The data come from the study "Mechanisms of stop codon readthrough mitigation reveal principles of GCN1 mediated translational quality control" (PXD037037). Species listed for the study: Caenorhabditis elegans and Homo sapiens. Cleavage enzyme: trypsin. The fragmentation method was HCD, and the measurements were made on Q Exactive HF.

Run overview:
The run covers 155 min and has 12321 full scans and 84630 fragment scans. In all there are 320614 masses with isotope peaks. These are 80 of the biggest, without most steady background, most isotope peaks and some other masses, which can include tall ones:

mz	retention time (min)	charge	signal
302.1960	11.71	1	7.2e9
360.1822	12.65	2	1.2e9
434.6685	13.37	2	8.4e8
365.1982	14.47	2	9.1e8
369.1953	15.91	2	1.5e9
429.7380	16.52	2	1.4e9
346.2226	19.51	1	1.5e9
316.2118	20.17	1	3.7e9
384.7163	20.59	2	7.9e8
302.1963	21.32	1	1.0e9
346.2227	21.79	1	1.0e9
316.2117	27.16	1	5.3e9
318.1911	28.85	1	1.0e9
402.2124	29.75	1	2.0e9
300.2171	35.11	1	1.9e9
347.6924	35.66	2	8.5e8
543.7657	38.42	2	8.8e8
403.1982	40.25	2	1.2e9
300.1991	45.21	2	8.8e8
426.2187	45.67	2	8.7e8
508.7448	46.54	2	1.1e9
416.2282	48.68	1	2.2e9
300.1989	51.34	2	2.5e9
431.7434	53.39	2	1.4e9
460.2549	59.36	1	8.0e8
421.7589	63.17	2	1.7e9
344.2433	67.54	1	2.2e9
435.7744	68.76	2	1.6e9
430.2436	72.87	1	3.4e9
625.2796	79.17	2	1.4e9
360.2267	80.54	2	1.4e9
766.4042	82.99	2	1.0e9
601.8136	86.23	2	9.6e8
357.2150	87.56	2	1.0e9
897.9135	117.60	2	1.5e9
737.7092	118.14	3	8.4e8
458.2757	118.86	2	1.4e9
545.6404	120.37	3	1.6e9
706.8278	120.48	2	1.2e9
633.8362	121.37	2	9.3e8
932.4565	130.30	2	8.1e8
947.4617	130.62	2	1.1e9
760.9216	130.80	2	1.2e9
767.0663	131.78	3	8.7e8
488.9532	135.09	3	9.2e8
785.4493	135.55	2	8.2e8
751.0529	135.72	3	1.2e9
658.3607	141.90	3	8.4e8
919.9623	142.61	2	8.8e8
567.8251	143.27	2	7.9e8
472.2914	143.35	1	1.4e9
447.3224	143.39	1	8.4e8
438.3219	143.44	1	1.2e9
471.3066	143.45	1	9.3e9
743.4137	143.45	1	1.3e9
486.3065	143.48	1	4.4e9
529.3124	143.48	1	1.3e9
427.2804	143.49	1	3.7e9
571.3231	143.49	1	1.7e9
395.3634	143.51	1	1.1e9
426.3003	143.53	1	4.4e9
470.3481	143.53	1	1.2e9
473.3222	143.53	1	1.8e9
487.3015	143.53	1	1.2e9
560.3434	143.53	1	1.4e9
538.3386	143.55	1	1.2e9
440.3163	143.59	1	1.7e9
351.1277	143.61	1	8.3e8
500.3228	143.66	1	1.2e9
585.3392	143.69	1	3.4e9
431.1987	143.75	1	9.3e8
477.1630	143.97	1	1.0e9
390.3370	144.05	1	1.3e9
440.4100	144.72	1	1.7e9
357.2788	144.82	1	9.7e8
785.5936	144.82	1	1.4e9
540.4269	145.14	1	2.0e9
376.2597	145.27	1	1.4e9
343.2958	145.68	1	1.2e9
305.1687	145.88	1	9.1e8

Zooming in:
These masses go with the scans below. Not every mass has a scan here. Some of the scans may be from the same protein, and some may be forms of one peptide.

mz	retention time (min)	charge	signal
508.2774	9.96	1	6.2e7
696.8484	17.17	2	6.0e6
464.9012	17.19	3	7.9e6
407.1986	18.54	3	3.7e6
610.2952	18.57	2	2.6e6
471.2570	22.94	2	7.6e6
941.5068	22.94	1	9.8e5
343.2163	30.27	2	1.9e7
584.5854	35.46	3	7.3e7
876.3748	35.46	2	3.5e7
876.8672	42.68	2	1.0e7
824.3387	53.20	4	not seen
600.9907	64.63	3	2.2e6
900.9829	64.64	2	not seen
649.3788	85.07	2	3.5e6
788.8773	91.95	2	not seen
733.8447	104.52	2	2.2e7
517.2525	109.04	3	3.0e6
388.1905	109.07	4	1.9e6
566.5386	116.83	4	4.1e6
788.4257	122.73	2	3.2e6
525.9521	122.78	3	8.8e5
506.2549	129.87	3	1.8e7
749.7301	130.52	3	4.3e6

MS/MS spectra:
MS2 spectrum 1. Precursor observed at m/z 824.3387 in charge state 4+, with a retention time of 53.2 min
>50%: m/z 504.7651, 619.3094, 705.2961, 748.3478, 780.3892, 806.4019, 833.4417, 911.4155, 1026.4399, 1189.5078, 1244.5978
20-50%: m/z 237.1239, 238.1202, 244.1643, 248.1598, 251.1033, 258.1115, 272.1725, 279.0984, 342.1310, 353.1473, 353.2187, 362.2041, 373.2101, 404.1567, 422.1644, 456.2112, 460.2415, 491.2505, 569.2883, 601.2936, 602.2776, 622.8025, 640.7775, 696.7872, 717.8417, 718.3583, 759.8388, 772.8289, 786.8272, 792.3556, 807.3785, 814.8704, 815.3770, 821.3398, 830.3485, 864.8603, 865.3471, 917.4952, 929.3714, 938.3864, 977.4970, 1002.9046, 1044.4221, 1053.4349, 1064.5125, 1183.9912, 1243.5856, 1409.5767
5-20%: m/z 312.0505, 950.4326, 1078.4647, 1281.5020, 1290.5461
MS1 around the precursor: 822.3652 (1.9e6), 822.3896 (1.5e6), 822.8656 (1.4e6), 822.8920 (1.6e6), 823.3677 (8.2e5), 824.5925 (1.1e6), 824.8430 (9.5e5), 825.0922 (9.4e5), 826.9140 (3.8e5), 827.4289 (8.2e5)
Match: KYERDEEQSDEYSSEETYDYEQENTK (99%)
Source protein: Vitellogenin-2 (vit-2, P05690)
Peak annotations: 248.1598 = y2; 362.2041 = y3; 491.2505 = y4; 619.3094 = y5; 748.3478 = y6; 911.4155 = y7; 456.2112 = y7^2; 1026.4399 = y8; 1189.5078 = y9; 1290.5461 = y10; 950.4326 = b7; 1078.4647 = b8; 640.7775 = b10^2; 1409.5767 = b11; 705.2961 = b11^2; 786.8272 = b12^2; 830.3485 = b13^2; 938.3864 = b15^2; 1002.9046 = b16^2; 1053.4349 = b17^2; 237.1239 = y4-H2O^2; 601.2936 = y5-H2O; 602.2776 = y5-NH3; 696.7872 = b11-NH3^2; 821.3398 = b13-H2O^2; 864.8603 = b14-H2O^2; 865.3471 = b14-NH3^2; 929.3714 = b15-H2O^2; 1044.4221 = b17-H2O^2; 251.1033 = internal-YS; 258.1115 = internal-EQ; 279.0984 = internal-YD

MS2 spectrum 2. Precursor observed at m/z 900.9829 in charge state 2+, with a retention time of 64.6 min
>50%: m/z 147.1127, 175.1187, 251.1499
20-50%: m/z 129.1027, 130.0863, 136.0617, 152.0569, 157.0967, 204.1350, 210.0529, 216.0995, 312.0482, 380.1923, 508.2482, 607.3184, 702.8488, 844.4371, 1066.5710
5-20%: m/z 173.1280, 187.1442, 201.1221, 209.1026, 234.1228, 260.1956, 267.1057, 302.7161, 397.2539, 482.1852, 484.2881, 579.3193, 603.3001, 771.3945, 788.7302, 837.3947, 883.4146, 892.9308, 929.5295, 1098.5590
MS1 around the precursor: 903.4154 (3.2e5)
Match: LHEQVQHFAGGLSHLK (99%)
Source protein: Probable dynactin subunit 2 (dnc-2, Q09248)
Peak annotations: 147.1127 = y1; 260.1956 = y2; 397.2539 = y3; 484.2881 = y4; 929.5295 = y9; 1066.5710 = y10; 844.4371 = y15^2; 251.1499 = b2; 380.1923 = b3; 508.2482 = b4; 607.3184 = b5; 702.8488 = b13^2; 771.3945 = b14^2; 129.1027 = y1-H2O; 130.0863 = y1-NH3; 173.1280 = internal-LS-CO; 201.1221 = internal-LS

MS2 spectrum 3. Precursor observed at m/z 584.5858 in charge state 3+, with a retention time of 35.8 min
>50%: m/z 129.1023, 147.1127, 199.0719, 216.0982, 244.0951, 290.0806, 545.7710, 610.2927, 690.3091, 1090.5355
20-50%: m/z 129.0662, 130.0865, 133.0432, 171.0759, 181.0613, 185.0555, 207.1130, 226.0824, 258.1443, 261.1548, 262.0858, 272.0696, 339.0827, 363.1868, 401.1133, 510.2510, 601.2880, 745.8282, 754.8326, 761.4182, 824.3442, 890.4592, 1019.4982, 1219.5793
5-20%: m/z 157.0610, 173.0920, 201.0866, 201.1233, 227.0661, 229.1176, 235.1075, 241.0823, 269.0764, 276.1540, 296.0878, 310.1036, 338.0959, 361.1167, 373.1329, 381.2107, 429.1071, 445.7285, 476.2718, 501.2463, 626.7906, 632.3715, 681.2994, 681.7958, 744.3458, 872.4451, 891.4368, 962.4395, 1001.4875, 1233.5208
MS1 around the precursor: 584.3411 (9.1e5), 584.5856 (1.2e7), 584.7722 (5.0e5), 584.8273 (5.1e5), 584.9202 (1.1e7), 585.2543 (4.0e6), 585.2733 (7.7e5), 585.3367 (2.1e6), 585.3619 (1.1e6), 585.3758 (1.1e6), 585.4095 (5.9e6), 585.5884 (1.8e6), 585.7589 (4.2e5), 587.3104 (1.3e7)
Match: NEEC(+57.02)EAEEERLSEK (99%)
Source protein: Vitellogenin-2 (vit-2, P05690) (or a close relative)
Peak annotations: 147.1127 = y1; 276.1540 = y2; 363.1868 = y3; 476.2718 = y4; 632.3715 = y5; 761.4182 = y6; 381.2107 = y6^2; 890.4592 = y7; 445.7285 = y7^2; 1019.4982 = y8; 510.2510 = y8^2; 1090.5355 = y9; 545.7710 = y9^2; 1219.5793 = y10; 610.2927 = y10^2; 690.3091 = y11^2; 754.8326 = y12^2; 244.0951 = b2; 373.1329 = b3; 129.1023 = y1-H2O; 130.0865 = y1-NH3; 258.1443 = y2-H2O; 173.0920 = y3-H2O^2; 872.4451 = y7-H2O; 1001.4875 = y8-H2O; 501.2463 = y8-H2O^2; 601.2880 = y10-H2O^2; 681.2994 = y11-H2O^2; 681.7958 = y11-NH3^2; 745.8282 = y12-H2O^2; 226.0824 = b2-H2O; 227.0661 = b2-NH3; 216.0982 = a2; 201.0866 = internal-EA; 201.1233 = internal-LS; 262.0858 = internal-EC(+57.02)-CO; 272.0696 = internal-EC(+57.02)-H2O; 290.0806 = internal-EC(+57.02); 361.1167 = internal-C(+57.02)EA; 133.0432 = immonium C(cam)

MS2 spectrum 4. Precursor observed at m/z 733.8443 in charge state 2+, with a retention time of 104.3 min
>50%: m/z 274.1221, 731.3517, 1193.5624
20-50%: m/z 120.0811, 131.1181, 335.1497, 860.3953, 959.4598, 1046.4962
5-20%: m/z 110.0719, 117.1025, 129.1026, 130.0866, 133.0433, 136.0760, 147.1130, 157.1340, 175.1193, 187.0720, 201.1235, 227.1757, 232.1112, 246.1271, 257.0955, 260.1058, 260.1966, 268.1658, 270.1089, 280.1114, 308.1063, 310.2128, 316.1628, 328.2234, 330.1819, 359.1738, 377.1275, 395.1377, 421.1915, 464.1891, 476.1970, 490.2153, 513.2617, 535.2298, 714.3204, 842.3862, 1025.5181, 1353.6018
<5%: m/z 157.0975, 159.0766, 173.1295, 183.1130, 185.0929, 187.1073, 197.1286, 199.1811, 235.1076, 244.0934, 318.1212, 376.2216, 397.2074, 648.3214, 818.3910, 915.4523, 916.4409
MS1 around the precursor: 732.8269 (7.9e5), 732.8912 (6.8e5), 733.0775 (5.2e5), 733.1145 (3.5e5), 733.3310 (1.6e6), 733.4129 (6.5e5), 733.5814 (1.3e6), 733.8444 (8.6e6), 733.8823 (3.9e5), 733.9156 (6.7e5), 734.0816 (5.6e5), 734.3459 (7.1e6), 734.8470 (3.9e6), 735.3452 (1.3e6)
Match: IC(+57.02)FSVEPVAEC(+57.02)R (99%)
Source protein: Vitellogenin-2 (vit-2, P05690) (or a close relative)
Peak annotations: 175.1193 = y1; 335.1497 = y2; 464.1891 = y3; 535.2298 = y4; 731.3517 = y6; 860.3953 = y7; 959.4598 = y8; 1046.4962 = y9; 1193.5624 = y10; 1353.6018 = y11; 274.1221 = b2; 421.1915 = b3; 318.1212 = y2-NH3; 714.3204 = y6-NH3; 842.3862 = y7-H2O; 490.2153 = b4-H2O; 246.1271 = a2; 187.1073 = internal-SV; 197.1286 = internal-PV; 235.1076 = internal-FS; 268.1658 = internal-PVA; 280.1114 = internal-C(+57.02)F-CO; 308.1063 = internal-C(+57.02)F; 377.1275 = internal-C(+57.02)FS-H2O; 395.1377 = internal-C(+57.02)FS; 397.2074 = internal-EPVA; 120.0811 = immonium F; 133.0433 = immonium C(cam)

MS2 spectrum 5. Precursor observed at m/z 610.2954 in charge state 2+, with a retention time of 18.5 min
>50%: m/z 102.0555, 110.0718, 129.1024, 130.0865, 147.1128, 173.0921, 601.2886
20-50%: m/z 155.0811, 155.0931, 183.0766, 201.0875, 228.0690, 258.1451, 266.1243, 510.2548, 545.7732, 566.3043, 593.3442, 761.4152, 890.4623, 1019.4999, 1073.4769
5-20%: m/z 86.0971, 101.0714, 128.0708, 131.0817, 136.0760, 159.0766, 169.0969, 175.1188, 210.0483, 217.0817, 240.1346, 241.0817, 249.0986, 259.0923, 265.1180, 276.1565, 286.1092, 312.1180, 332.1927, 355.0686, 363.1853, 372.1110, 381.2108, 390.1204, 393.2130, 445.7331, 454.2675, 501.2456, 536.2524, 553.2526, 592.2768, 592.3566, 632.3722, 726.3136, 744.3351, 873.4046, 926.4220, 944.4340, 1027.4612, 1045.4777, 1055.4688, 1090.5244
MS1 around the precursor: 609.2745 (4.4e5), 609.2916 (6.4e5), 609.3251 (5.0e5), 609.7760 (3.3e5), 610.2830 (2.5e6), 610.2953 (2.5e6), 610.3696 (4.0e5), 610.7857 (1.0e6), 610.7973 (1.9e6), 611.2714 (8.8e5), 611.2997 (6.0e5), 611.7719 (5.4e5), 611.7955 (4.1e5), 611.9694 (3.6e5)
Relative to scan 3, the neutral mass is about 532.16 Da lighter. The peaks in common include that scan's y5, y6, y6^2, y7, y7^2, y8, y8^2 and y9^2.
Match: EAEEERLSEK (99%)
Source protein: Vitellogenin-2 (vit-2, P05690) (or a close relative)
Peak annotations: 147.1128 = y1; 276.1565 = y2; 363.1853 = y3; 632.3722 = y5; 761.4152 = y6; 381.2108 = y6^2; 890.4623 = y7; 445.7331 = y7^2; 1019.4999 = y8; 510.2548 = y8^2; 545.7732 = y9^2; 201.0875 = b2; 944.4340 = b8; 1073.4769 = b9; 129.1024 = y1-H2O; 130.0865 = y1-NH3; 258.1451 = y2-H2O; 501.2456 = y8-H2O^2; 183.0766 = b2-H2O; 312.1180 = b3-H2O; 926.4220 = b8-H2O; 1055.4688 = b9-H2O; 102.0555 = a1; 173.0921 = a2; 1045.4777 = a9; 601.2886 = precursor-H2O^2; 217.0817 = internal-SE; 241.0817 = internal-EE-H2O; 259.0923 = internal-EE; 86.0971 = immonium L/I

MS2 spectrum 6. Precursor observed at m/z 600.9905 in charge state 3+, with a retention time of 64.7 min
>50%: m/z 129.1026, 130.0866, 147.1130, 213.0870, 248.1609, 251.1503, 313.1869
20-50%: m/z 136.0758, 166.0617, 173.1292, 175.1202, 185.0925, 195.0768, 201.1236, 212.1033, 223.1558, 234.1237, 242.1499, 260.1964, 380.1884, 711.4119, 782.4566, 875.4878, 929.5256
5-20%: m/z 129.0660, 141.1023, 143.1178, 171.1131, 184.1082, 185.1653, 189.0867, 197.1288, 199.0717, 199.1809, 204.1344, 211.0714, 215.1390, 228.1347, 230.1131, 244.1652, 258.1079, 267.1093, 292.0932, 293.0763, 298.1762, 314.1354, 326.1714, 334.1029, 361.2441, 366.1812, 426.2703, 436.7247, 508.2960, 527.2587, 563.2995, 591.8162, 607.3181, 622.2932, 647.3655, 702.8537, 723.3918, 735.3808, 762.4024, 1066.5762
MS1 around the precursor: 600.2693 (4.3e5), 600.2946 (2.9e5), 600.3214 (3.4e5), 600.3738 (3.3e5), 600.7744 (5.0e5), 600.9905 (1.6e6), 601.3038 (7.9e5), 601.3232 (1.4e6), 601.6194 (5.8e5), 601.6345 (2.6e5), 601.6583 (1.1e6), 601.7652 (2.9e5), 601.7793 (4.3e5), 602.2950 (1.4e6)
Same neutral mass as scan 2, at another charge and at about the same time. The peaks in common include that scan's b2, b3, b5, b13^2, y1, y2, y9 and y10.
Match: LHEQVQHFAGGLSHLK (99%)
Source protein: Probable dynactin subunit 2 (dnc-2, Q09248)
Peak annotations: 147.1130 = y1; 260.1964 = y2; 711.4119 = y7; 782.4566 = y8; 929.5256 = y9; 1066.5762 = y10; 647.3655 = y12^2; 251.1503 = b2; 380.1884 = b3; 607.3181 = b5; 735.3808 = b6; 436.7247 = b7^2; 702.8537 = b13^2; 129.1026 = y1-H2O; 130.0866 = y1-NH3; 223.1558 = a2; 228.1347 = internal-GGL

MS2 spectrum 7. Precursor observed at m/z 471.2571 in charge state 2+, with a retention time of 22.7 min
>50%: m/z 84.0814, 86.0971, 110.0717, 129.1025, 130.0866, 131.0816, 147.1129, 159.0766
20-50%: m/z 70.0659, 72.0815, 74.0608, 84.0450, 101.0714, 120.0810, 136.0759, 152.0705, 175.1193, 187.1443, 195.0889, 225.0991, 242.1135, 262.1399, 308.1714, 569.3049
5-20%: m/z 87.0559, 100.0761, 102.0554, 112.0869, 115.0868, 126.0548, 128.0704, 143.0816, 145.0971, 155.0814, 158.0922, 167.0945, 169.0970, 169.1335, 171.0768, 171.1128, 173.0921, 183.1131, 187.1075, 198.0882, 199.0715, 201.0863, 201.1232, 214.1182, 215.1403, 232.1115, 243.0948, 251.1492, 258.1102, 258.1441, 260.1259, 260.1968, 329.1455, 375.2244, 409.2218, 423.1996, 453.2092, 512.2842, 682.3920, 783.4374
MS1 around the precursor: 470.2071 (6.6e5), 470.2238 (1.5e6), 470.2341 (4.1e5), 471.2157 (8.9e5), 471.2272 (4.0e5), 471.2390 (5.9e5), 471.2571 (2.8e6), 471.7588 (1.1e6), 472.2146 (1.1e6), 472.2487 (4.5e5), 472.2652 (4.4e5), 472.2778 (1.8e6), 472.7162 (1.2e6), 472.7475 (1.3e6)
Match: SATIGHIDK (99%)
Source protein: RRM domain-containing protein (CELE_H05C05.1, H2L0A8)
Peak annotations: 147.1129 = y1; 262.1399 = y2; 375.2244 = y3; 512.2842 = y4; 569.3049 = y5; 682.3920 = y6; 783.4374 = y7; 159.0766 = b2; 260.1259 = b3; 129.1025 = y1-H2O; 130.0866 = y1-NH3; 242.1135 = b3-H2O; 131.0816 = a2; 145.0971 = internal-AT-CO; 155.0814 = internal-AT-H2O; 167.0945 = internal-GH-CO; 171.1128 = internal-IG; 173.0921 = internal-AT; 187.1443 = internal-TI-CO; 195.0889 = internal-GH; 215.1403 = internal-TI; 251.1492 = internal-HI; 308.1714 = internal-IGH; 409.2218 = internal-TIGH; 423.1996 = internal-GHID; 74.0608 = immonium T; 84.0814 = immonium K-NH3; 86.0971 = immonium L/I; 110.0717 = immonium H

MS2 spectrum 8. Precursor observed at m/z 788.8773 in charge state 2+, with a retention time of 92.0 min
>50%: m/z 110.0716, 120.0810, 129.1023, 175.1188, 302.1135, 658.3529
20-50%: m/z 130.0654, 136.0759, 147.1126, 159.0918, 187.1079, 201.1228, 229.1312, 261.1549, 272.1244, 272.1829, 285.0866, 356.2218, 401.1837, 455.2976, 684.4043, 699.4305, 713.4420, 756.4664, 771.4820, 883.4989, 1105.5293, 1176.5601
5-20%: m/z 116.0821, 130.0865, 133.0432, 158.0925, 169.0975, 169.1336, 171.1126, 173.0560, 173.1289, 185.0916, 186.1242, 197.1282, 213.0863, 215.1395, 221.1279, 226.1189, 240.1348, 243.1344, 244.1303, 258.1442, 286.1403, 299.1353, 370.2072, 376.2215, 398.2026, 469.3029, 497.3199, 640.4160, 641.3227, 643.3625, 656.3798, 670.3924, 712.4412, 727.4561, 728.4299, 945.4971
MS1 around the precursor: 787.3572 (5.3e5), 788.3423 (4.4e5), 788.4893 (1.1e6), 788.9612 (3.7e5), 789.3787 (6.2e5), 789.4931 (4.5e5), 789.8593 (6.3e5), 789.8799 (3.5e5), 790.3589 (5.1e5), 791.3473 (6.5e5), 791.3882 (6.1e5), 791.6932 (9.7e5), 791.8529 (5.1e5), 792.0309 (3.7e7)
Match: WDVAC(+57.02)SSLPSNVNK (99%)
Source protein: Probable dynactin subunit 2 (dnc-2, Q09248)
Peak annotations: 147.1126 = y1; 261.1549 = y2; 658.3529 = y6; 945.4971 = y9; 1105.5293 = y10; 1176.5601 = y11; 302.1135 = b2; 401.1837 = b3; 129.1023 = y1-H2O; 130.0865 = y1-NH3; 244.1303 = y2-NH3; 641.3227 = y6-NH3; 286.1403 = internal-DVA; 299.1353 = internal-PSN; 398.2026 = internal-PSNV; 133.0432 = immonium C(cam); 159.0918 = immonium W

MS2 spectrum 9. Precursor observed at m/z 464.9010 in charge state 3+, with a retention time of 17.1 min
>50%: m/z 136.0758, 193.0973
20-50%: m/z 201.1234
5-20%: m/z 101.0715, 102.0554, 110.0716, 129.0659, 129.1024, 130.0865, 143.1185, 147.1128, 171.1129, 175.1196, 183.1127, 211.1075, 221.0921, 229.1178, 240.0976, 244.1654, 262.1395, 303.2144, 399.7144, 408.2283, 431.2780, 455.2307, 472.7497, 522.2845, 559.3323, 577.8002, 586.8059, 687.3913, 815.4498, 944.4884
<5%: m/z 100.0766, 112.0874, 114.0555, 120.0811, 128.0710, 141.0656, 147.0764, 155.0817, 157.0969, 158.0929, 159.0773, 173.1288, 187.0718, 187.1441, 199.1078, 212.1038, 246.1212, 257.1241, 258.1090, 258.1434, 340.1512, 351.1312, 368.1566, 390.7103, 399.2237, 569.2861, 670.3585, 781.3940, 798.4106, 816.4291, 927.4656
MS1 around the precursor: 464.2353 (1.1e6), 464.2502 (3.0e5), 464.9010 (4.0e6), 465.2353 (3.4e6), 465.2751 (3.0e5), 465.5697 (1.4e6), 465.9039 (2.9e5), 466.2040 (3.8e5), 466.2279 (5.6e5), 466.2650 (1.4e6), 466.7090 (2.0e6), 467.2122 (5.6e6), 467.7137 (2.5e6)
Match: GYEVEQQQQRK (99%)
Source protein: Vitellogenin-2 (vit-2, P05690)
Peak annotations: 147.1128 = y1; 303.2144 = y2; 431.2780 = y3; 559.3323 = y4; 687.3913 = y5; 815.4498 = y6; 408.2283 = y6^2; 944.4884 = y7; 472.7497 = y7^2; 522.2845 = y8^2; 586.8059 = y9^2; 221.0921 = b2; 129.1024 = y1-H2O; 130.0865 = y1-NH3; 670.3585 = y5-NH3; 399.7144 = y6-NH3^2; 927.4656 = y7-NH3; 577.8002 = y9-H2O^2; 193.0973 = a2; 201.1234 = internal-EV-CO; 211.1075 = internal-EV-H2O; 229.1178 = internal-EV; 240.0976 = internal-EQ-H2O; 257.1241 = internal-QQ; 258.1090 = internal-EQ; 101.0715 = immonium Q; 102.0554 = immonium E; 112.0874 = immonium R-NH3; 136.0758 = immonium Y

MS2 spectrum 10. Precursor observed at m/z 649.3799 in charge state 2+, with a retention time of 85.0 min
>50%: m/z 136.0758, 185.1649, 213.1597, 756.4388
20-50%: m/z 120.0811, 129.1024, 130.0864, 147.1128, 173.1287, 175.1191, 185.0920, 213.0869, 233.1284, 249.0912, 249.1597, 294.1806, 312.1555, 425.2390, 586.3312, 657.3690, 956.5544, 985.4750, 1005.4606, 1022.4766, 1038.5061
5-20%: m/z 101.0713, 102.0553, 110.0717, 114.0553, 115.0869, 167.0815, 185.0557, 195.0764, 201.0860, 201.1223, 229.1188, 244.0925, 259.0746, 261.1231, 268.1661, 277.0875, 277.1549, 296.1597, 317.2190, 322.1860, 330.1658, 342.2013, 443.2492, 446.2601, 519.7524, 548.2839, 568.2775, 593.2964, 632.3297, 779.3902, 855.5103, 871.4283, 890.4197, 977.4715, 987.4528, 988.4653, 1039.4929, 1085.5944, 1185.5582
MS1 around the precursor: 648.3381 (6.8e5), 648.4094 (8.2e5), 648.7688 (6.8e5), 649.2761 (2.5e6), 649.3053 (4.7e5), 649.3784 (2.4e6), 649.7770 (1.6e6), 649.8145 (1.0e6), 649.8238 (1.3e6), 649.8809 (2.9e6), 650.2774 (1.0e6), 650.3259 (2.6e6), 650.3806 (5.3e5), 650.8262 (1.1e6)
Match: LVETVVAPVSGAR (99%)
Source protein: Putative transcription factor egl-18 (egl-18, G5EGF4)
Peak annotations: 175.1191 = y1; 586.3312 = y6; 657.3690 = y7; 756.4388 = y8; 855.5103 = y9; 956.5544 = y10; 1085.5944 = y11; 213.1597 = b2; 342.2013 = b3; 443.2492 = b4; 425.2390 = b4-H2O; 185.1649 = a2; 268.1661 = internal-VAP; 312.1555 = internal-VET-H2O; 330.1658 = internal-VET; 102.0553 = immonium E
Further peaks fit a co-eluting peptide: IYDQFGEEGLK, 2+, precursor 649.82. Ions: 147.1128 = y1; 277.1549 = b2; 317.2190 = y3; 446.2601 = y4; 632.3297 = y6; 779.3902 = y7; 1022.4766 = y9

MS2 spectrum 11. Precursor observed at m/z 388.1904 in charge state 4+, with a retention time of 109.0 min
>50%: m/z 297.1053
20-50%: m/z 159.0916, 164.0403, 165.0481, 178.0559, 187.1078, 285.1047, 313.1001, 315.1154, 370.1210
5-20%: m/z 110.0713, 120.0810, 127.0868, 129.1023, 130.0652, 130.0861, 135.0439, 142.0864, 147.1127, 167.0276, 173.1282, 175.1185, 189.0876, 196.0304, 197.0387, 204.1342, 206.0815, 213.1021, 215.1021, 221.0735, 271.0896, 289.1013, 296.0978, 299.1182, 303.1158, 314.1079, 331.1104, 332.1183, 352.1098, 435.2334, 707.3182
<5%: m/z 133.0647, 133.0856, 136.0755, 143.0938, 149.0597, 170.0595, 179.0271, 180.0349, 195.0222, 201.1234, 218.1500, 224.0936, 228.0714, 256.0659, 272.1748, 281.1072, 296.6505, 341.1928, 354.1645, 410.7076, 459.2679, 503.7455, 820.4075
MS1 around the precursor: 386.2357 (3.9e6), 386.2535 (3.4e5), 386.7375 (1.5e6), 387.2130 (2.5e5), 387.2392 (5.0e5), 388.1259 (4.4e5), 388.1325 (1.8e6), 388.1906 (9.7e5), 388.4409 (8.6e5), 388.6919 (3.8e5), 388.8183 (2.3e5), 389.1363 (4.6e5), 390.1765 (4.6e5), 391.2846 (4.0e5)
Match: DVLSEWLDHNHGK (99%)
Source protein: Cysteine--tRNA ligase, cytoplasmic (cars-1, O76618)
Peak annotations: 147.1127 = y1; 204.1342 = y2; 341.1928 = y3; 296.6505 = y5^2; 707.3182 = y6; 354.1645 = y6^2; 820.4075 = y7; 410.7076 = y7^2; 503.7455 = y8^2; 215.1021 = b2; 129.1023 = y1-H2O; 130.0861 = y1-NH3; 187.1078 = a2; 110.0713 = immonium H; 159.0916 = immonium W

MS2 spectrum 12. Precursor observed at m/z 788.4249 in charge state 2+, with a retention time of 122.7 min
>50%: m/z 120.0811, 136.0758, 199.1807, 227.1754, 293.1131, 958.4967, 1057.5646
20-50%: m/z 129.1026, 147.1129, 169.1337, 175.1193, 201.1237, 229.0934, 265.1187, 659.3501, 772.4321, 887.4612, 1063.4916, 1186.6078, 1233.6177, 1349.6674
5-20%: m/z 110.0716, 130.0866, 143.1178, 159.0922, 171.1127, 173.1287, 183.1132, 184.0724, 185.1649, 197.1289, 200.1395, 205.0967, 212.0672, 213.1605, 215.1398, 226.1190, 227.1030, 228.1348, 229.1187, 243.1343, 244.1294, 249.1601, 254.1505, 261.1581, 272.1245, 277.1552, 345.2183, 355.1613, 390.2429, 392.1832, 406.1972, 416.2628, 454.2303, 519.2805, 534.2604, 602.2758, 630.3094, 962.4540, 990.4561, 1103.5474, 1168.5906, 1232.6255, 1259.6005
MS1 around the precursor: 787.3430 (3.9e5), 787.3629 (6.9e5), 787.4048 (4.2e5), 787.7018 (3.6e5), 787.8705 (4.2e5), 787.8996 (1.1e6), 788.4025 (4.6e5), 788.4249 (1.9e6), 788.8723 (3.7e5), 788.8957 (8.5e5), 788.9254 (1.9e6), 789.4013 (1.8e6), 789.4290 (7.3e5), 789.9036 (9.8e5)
Match: ILYEVADLNEQIR (99%)
Source protein: Probable dynactin subunit 2 (dnc-2, Q09248)
Peak annotations: 175.1193 = y1; 416.2628 = y3; 659.3501 = y5; 772.4321 = y6; 887.4612 = y7; 958.4967 = y8; 1057.5646 = y9; 1186.6078 = y10; 1349.6674 = y11; 227.1754 = b2; 390.2429 = b3; 519.2805 = b4; 1168.5906 = y10-H2O; 199.1807 = a2; 143.1178 = internal-VA-CO; 171.1127 = internal-VA; 200.1395 = internal-LN-CO; 201.1237 = internal-EV-CO; 228.1348 = internal-LN; 229.1187 = internal-EV; 249.1601 = internal-LY-CO; 265.1187 = internal-YE-CO; 277.1552 = internal-LY; 293.1131 = internal-YE; 392.1832 = internal-YEV; 406.1972 = internal-LYE; 136.0758 = immonium Y

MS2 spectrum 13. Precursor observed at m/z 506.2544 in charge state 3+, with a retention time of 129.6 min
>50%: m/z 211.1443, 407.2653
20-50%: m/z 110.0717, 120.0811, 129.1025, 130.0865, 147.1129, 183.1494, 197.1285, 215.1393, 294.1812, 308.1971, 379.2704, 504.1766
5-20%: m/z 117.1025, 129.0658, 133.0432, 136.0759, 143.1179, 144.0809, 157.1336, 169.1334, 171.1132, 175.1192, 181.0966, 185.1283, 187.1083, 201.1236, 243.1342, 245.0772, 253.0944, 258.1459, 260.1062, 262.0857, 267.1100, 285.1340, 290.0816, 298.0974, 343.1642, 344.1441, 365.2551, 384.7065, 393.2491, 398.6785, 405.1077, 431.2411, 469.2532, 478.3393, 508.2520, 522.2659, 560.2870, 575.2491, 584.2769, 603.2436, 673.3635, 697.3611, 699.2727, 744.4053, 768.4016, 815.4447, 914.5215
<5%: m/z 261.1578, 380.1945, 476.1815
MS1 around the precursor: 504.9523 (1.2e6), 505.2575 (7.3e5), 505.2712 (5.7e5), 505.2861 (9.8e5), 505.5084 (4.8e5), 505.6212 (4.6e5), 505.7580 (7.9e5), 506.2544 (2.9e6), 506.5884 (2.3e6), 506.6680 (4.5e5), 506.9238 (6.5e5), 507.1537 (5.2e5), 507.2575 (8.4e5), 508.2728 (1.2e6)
Match: VC(+57.02)EDVVAALEHFK (99%)
Source protein: Cysteine--tRNA ligase, cytoplasmic (cars-1, O76618)
Peak annotations: 147.1129 = y1; 294.1812 = y2; 431.2411 = y3; 560.2870 = y4; 673.3635 = y5; 744.4053 = y6; 815.4447 = y7; 914.5215 = y8; 260.1062 = b2; 504.1766 = b4; 603.2436 = b5; 129.1025 = y1-H2O; 130.0865 = y1-NH3; 476.1815 = a4; 575.2491 = a5; 344.1441 = internal-EDV; 380.1945 = internal-LEH; 405.1077 = internal-C(+57.02)ED; 110.0717 = immonium H; 120.0811 = immonium F; 133.0432 = immonium C(cam)

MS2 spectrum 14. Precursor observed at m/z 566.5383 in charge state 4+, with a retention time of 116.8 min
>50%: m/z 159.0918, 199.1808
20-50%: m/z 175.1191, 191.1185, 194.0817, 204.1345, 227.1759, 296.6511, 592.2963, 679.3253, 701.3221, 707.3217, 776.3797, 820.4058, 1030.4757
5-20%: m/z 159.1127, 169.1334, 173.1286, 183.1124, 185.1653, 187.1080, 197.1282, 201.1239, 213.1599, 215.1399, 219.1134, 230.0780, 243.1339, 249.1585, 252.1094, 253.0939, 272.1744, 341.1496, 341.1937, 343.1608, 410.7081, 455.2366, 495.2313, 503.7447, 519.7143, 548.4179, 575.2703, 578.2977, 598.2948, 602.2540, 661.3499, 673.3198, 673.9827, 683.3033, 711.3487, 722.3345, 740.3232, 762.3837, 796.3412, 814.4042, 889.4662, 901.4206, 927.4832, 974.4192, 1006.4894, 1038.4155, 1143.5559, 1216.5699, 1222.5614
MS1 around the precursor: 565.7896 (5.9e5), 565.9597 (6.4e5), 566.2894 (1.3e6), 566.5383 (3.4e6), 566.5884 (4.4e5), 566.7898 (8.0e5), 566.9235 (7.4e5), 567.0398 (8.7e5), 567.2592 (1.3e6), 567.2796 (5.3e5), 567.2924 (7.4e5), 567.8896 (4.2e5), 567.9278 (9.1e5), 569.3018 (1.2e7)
Match: LLNESRDVLSEWLDHNHGK at M+1 (99%)
Source protein: Cysteine--tRNA ligase, cytoplasmic (cars-1, O76618)
Peak annotations: 204.1345 = y2; 341.1937 = y3; 455.2366 = y4; 592.2963 = y5; 296.6511 = y5^2; 707.3217 = y6; 820.4058 = y7; 410.7081 = y7^2; 1006.4894 = y8; 503.7447 = y8^2; 1222.5614 = y10; 598.2948 = y15^3; 679.3253 = y17^3; 227.1759 = b2; 927.4832 = b8; 187.1080 = y2-NH3; 575.2703 = y5-NH3; 495.2313 = y8-NH3^2; 199.1808 = a2; 173.1286 = internal-LS-CO; 183.1124 = internal-LS-H2O; 185.1653 = internal-VL-CO; 201.1239 = internal-LS; 213.1599 = internal-VL; 252.1094 = internal-HN; 253.0939 = internal-DH; 159.0918 = immonium W

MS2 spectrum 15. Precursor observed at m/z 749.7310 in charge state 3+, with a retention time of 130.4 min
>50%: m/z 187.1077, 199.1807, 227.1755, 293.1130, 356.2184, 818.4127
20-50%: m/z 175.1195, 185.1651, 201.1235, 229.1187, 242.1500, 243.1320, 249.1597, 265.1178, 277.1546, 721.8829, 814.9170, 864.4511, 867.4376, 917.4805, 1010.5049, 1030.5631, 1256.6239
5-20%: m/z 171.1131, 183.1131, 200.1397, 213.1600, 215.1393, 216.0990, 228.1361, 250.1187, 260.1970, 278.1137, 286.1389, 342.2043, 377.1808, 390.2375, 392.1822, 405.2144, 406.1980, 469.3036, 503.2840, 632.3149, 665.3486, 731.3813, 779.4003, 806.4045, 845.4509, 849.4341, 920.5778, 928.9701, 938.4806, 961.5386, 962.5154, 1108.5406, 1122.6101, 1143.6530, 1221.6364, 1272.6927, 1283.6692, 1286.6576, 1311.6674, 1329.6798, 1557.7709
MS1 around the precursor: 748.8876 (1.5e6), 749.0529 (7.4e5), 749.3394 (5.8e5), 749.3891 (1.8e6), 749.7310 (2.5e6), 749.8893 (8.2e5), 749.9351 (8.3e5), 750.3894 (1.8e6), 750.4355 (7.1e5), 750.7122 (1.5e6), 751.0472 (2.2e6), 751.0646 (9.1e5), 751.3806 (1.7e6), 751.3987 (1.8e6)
Match: ILYEVADLNEQIRADENLK at M+1 (99%)
Source protein: Probable dynactin subunit 2 (dnc-2, Q09248)
Peak annotations: 260.1970 = y2; 503.2840 = y4; 845.4509 = y7; 1329.6798 = y11; 665.3486 = y11^2; 721.8829 = y12^2; 1557.7709 = y13; 779.4003 = y13^2; 814.9170 = y14^2; 864.4511 = y15^2; 928.9701 = y16^2; 1010.5049 = y17^2; 227.1755 = b2; 390.2375 = b3; 1311.6674 = y11-H2O; 806.4045 = y14-NH3^2; 199.1807 = a2; 286.1389 = internal-VAD; 392.1822 = internal-YEV; 406.1980 = internal-LYE

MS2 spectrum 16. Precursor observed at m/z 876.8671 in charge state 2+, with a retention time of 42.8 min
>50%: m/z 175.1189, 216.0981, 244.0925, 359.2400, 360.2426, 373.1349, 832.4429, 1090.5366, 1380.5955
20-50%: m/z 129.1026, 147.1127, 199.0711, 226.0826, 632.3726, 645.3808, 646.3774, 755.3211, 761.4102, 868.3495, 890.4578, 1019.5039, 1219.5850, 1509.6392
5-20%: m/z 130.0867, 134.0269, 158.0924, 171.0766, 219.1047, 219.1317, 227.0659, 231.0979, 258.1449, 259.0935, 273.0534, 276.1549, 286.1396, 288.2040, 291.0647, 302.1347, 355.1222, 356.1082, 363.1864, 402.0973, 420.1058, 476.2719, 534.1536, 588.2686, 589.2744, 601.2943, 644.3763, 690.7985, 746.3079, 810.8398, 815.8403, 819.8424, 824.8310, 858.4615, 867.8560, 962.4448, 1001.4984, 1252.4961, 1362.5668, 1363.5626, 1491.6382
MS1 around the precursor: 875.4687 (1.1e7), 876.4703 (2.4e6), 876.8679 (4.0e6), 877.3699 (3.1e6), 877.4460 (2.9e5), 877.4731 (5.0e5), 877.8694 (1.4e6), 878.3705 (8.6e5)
Match: none found

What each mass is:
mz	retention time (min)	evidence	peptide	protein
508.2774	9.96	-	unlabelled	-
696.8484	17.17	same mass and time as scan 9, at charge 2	GYEVEQQQQRK	vit-2
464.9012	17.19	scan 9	GYEVEQQQQRK	vit-2
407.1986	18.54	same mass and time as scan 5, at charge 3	EAEEERLSEK	vit-2 (or a close relative)
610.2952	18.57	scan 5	EAEEERLSEK	vit-2 (or a close relative)
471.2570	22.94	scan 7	SATIGHIDK	RRM domain-containing protein (H2L0A8)
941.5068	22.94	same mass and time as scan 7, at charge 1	SATIGHIDK	RRM domain-containing protein (H2L0A8)
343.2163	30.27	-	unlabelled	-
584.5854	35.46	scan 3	NEEC(+57.02)EAEEERLSEK	vit-2 (or a close relative)
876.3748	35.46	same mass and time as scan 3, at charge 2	NEEC(+57.02)EAEEERLSEK	vit-2 (or a close relative)
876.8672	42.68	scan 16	unlabelled	-
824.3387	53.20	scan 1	KYERDEEQSDEYSSEETYDYEQENTK	vit-2
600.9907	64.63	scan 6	LHEQVQHFAGGLSHLK	dnc-2
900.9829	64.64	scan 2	LHEQVQHFAGGLSHLK	dnc-2
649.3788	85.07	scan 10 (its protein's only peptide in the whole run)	LVETVVAPVSGAR	egl-18 (rests on one peptide)
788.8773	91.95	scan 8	WDVAC(+57.02)SSLPSNVNK	dnc-2
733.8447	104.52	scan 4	IC(+57.02)FSVEPVAEC(+57.02)R	vit-2 (or a close relative)
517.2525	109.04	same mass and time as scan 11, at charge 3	DVLSEWLDHNHGK	cars-1
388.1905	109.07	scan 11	DVLSEWLDHNHGK	cars-1
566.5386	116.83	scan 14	LLNESRDVLSEWLDHNHGK at M+1	cars-1
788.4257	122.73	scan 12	ILYEVADLNEQIR	dnc-2
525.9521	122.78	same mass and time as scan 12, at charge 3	ILYEVADLNEQIR	dnc-2
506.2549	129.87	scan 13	VC(+57.02)EDVVAALEHFK	cars-1
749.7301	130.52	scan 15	ILYEVADLNEQIRADENLK at M+1	dnc-2

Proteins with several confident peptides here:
- Scans 1, 3, 4, 5 and 9: 5 peptides of Vitellogenin-2 (vit-2, P05690). These scans cover residues 1473-1486, 1491-1516, 1543-1554 and 1556-1566 of its 1613 residues. 3 of the peptides could also come from a close relative.
- Scans 2, 6, 8, 12 and 15: 4 peptides of Probable dynactin subunit 2 (dnc-2, Q09248). These scans cover residues 99-117, 250-263 and 270-285 of its 331 residues.
- Scans 11, 13 and 14: 3 peptides of Cysteine--tRNA ligase, cytoplasmic (cars-1, O76618). These scans cover residues 282-294 and 342-360 of its 909 residues.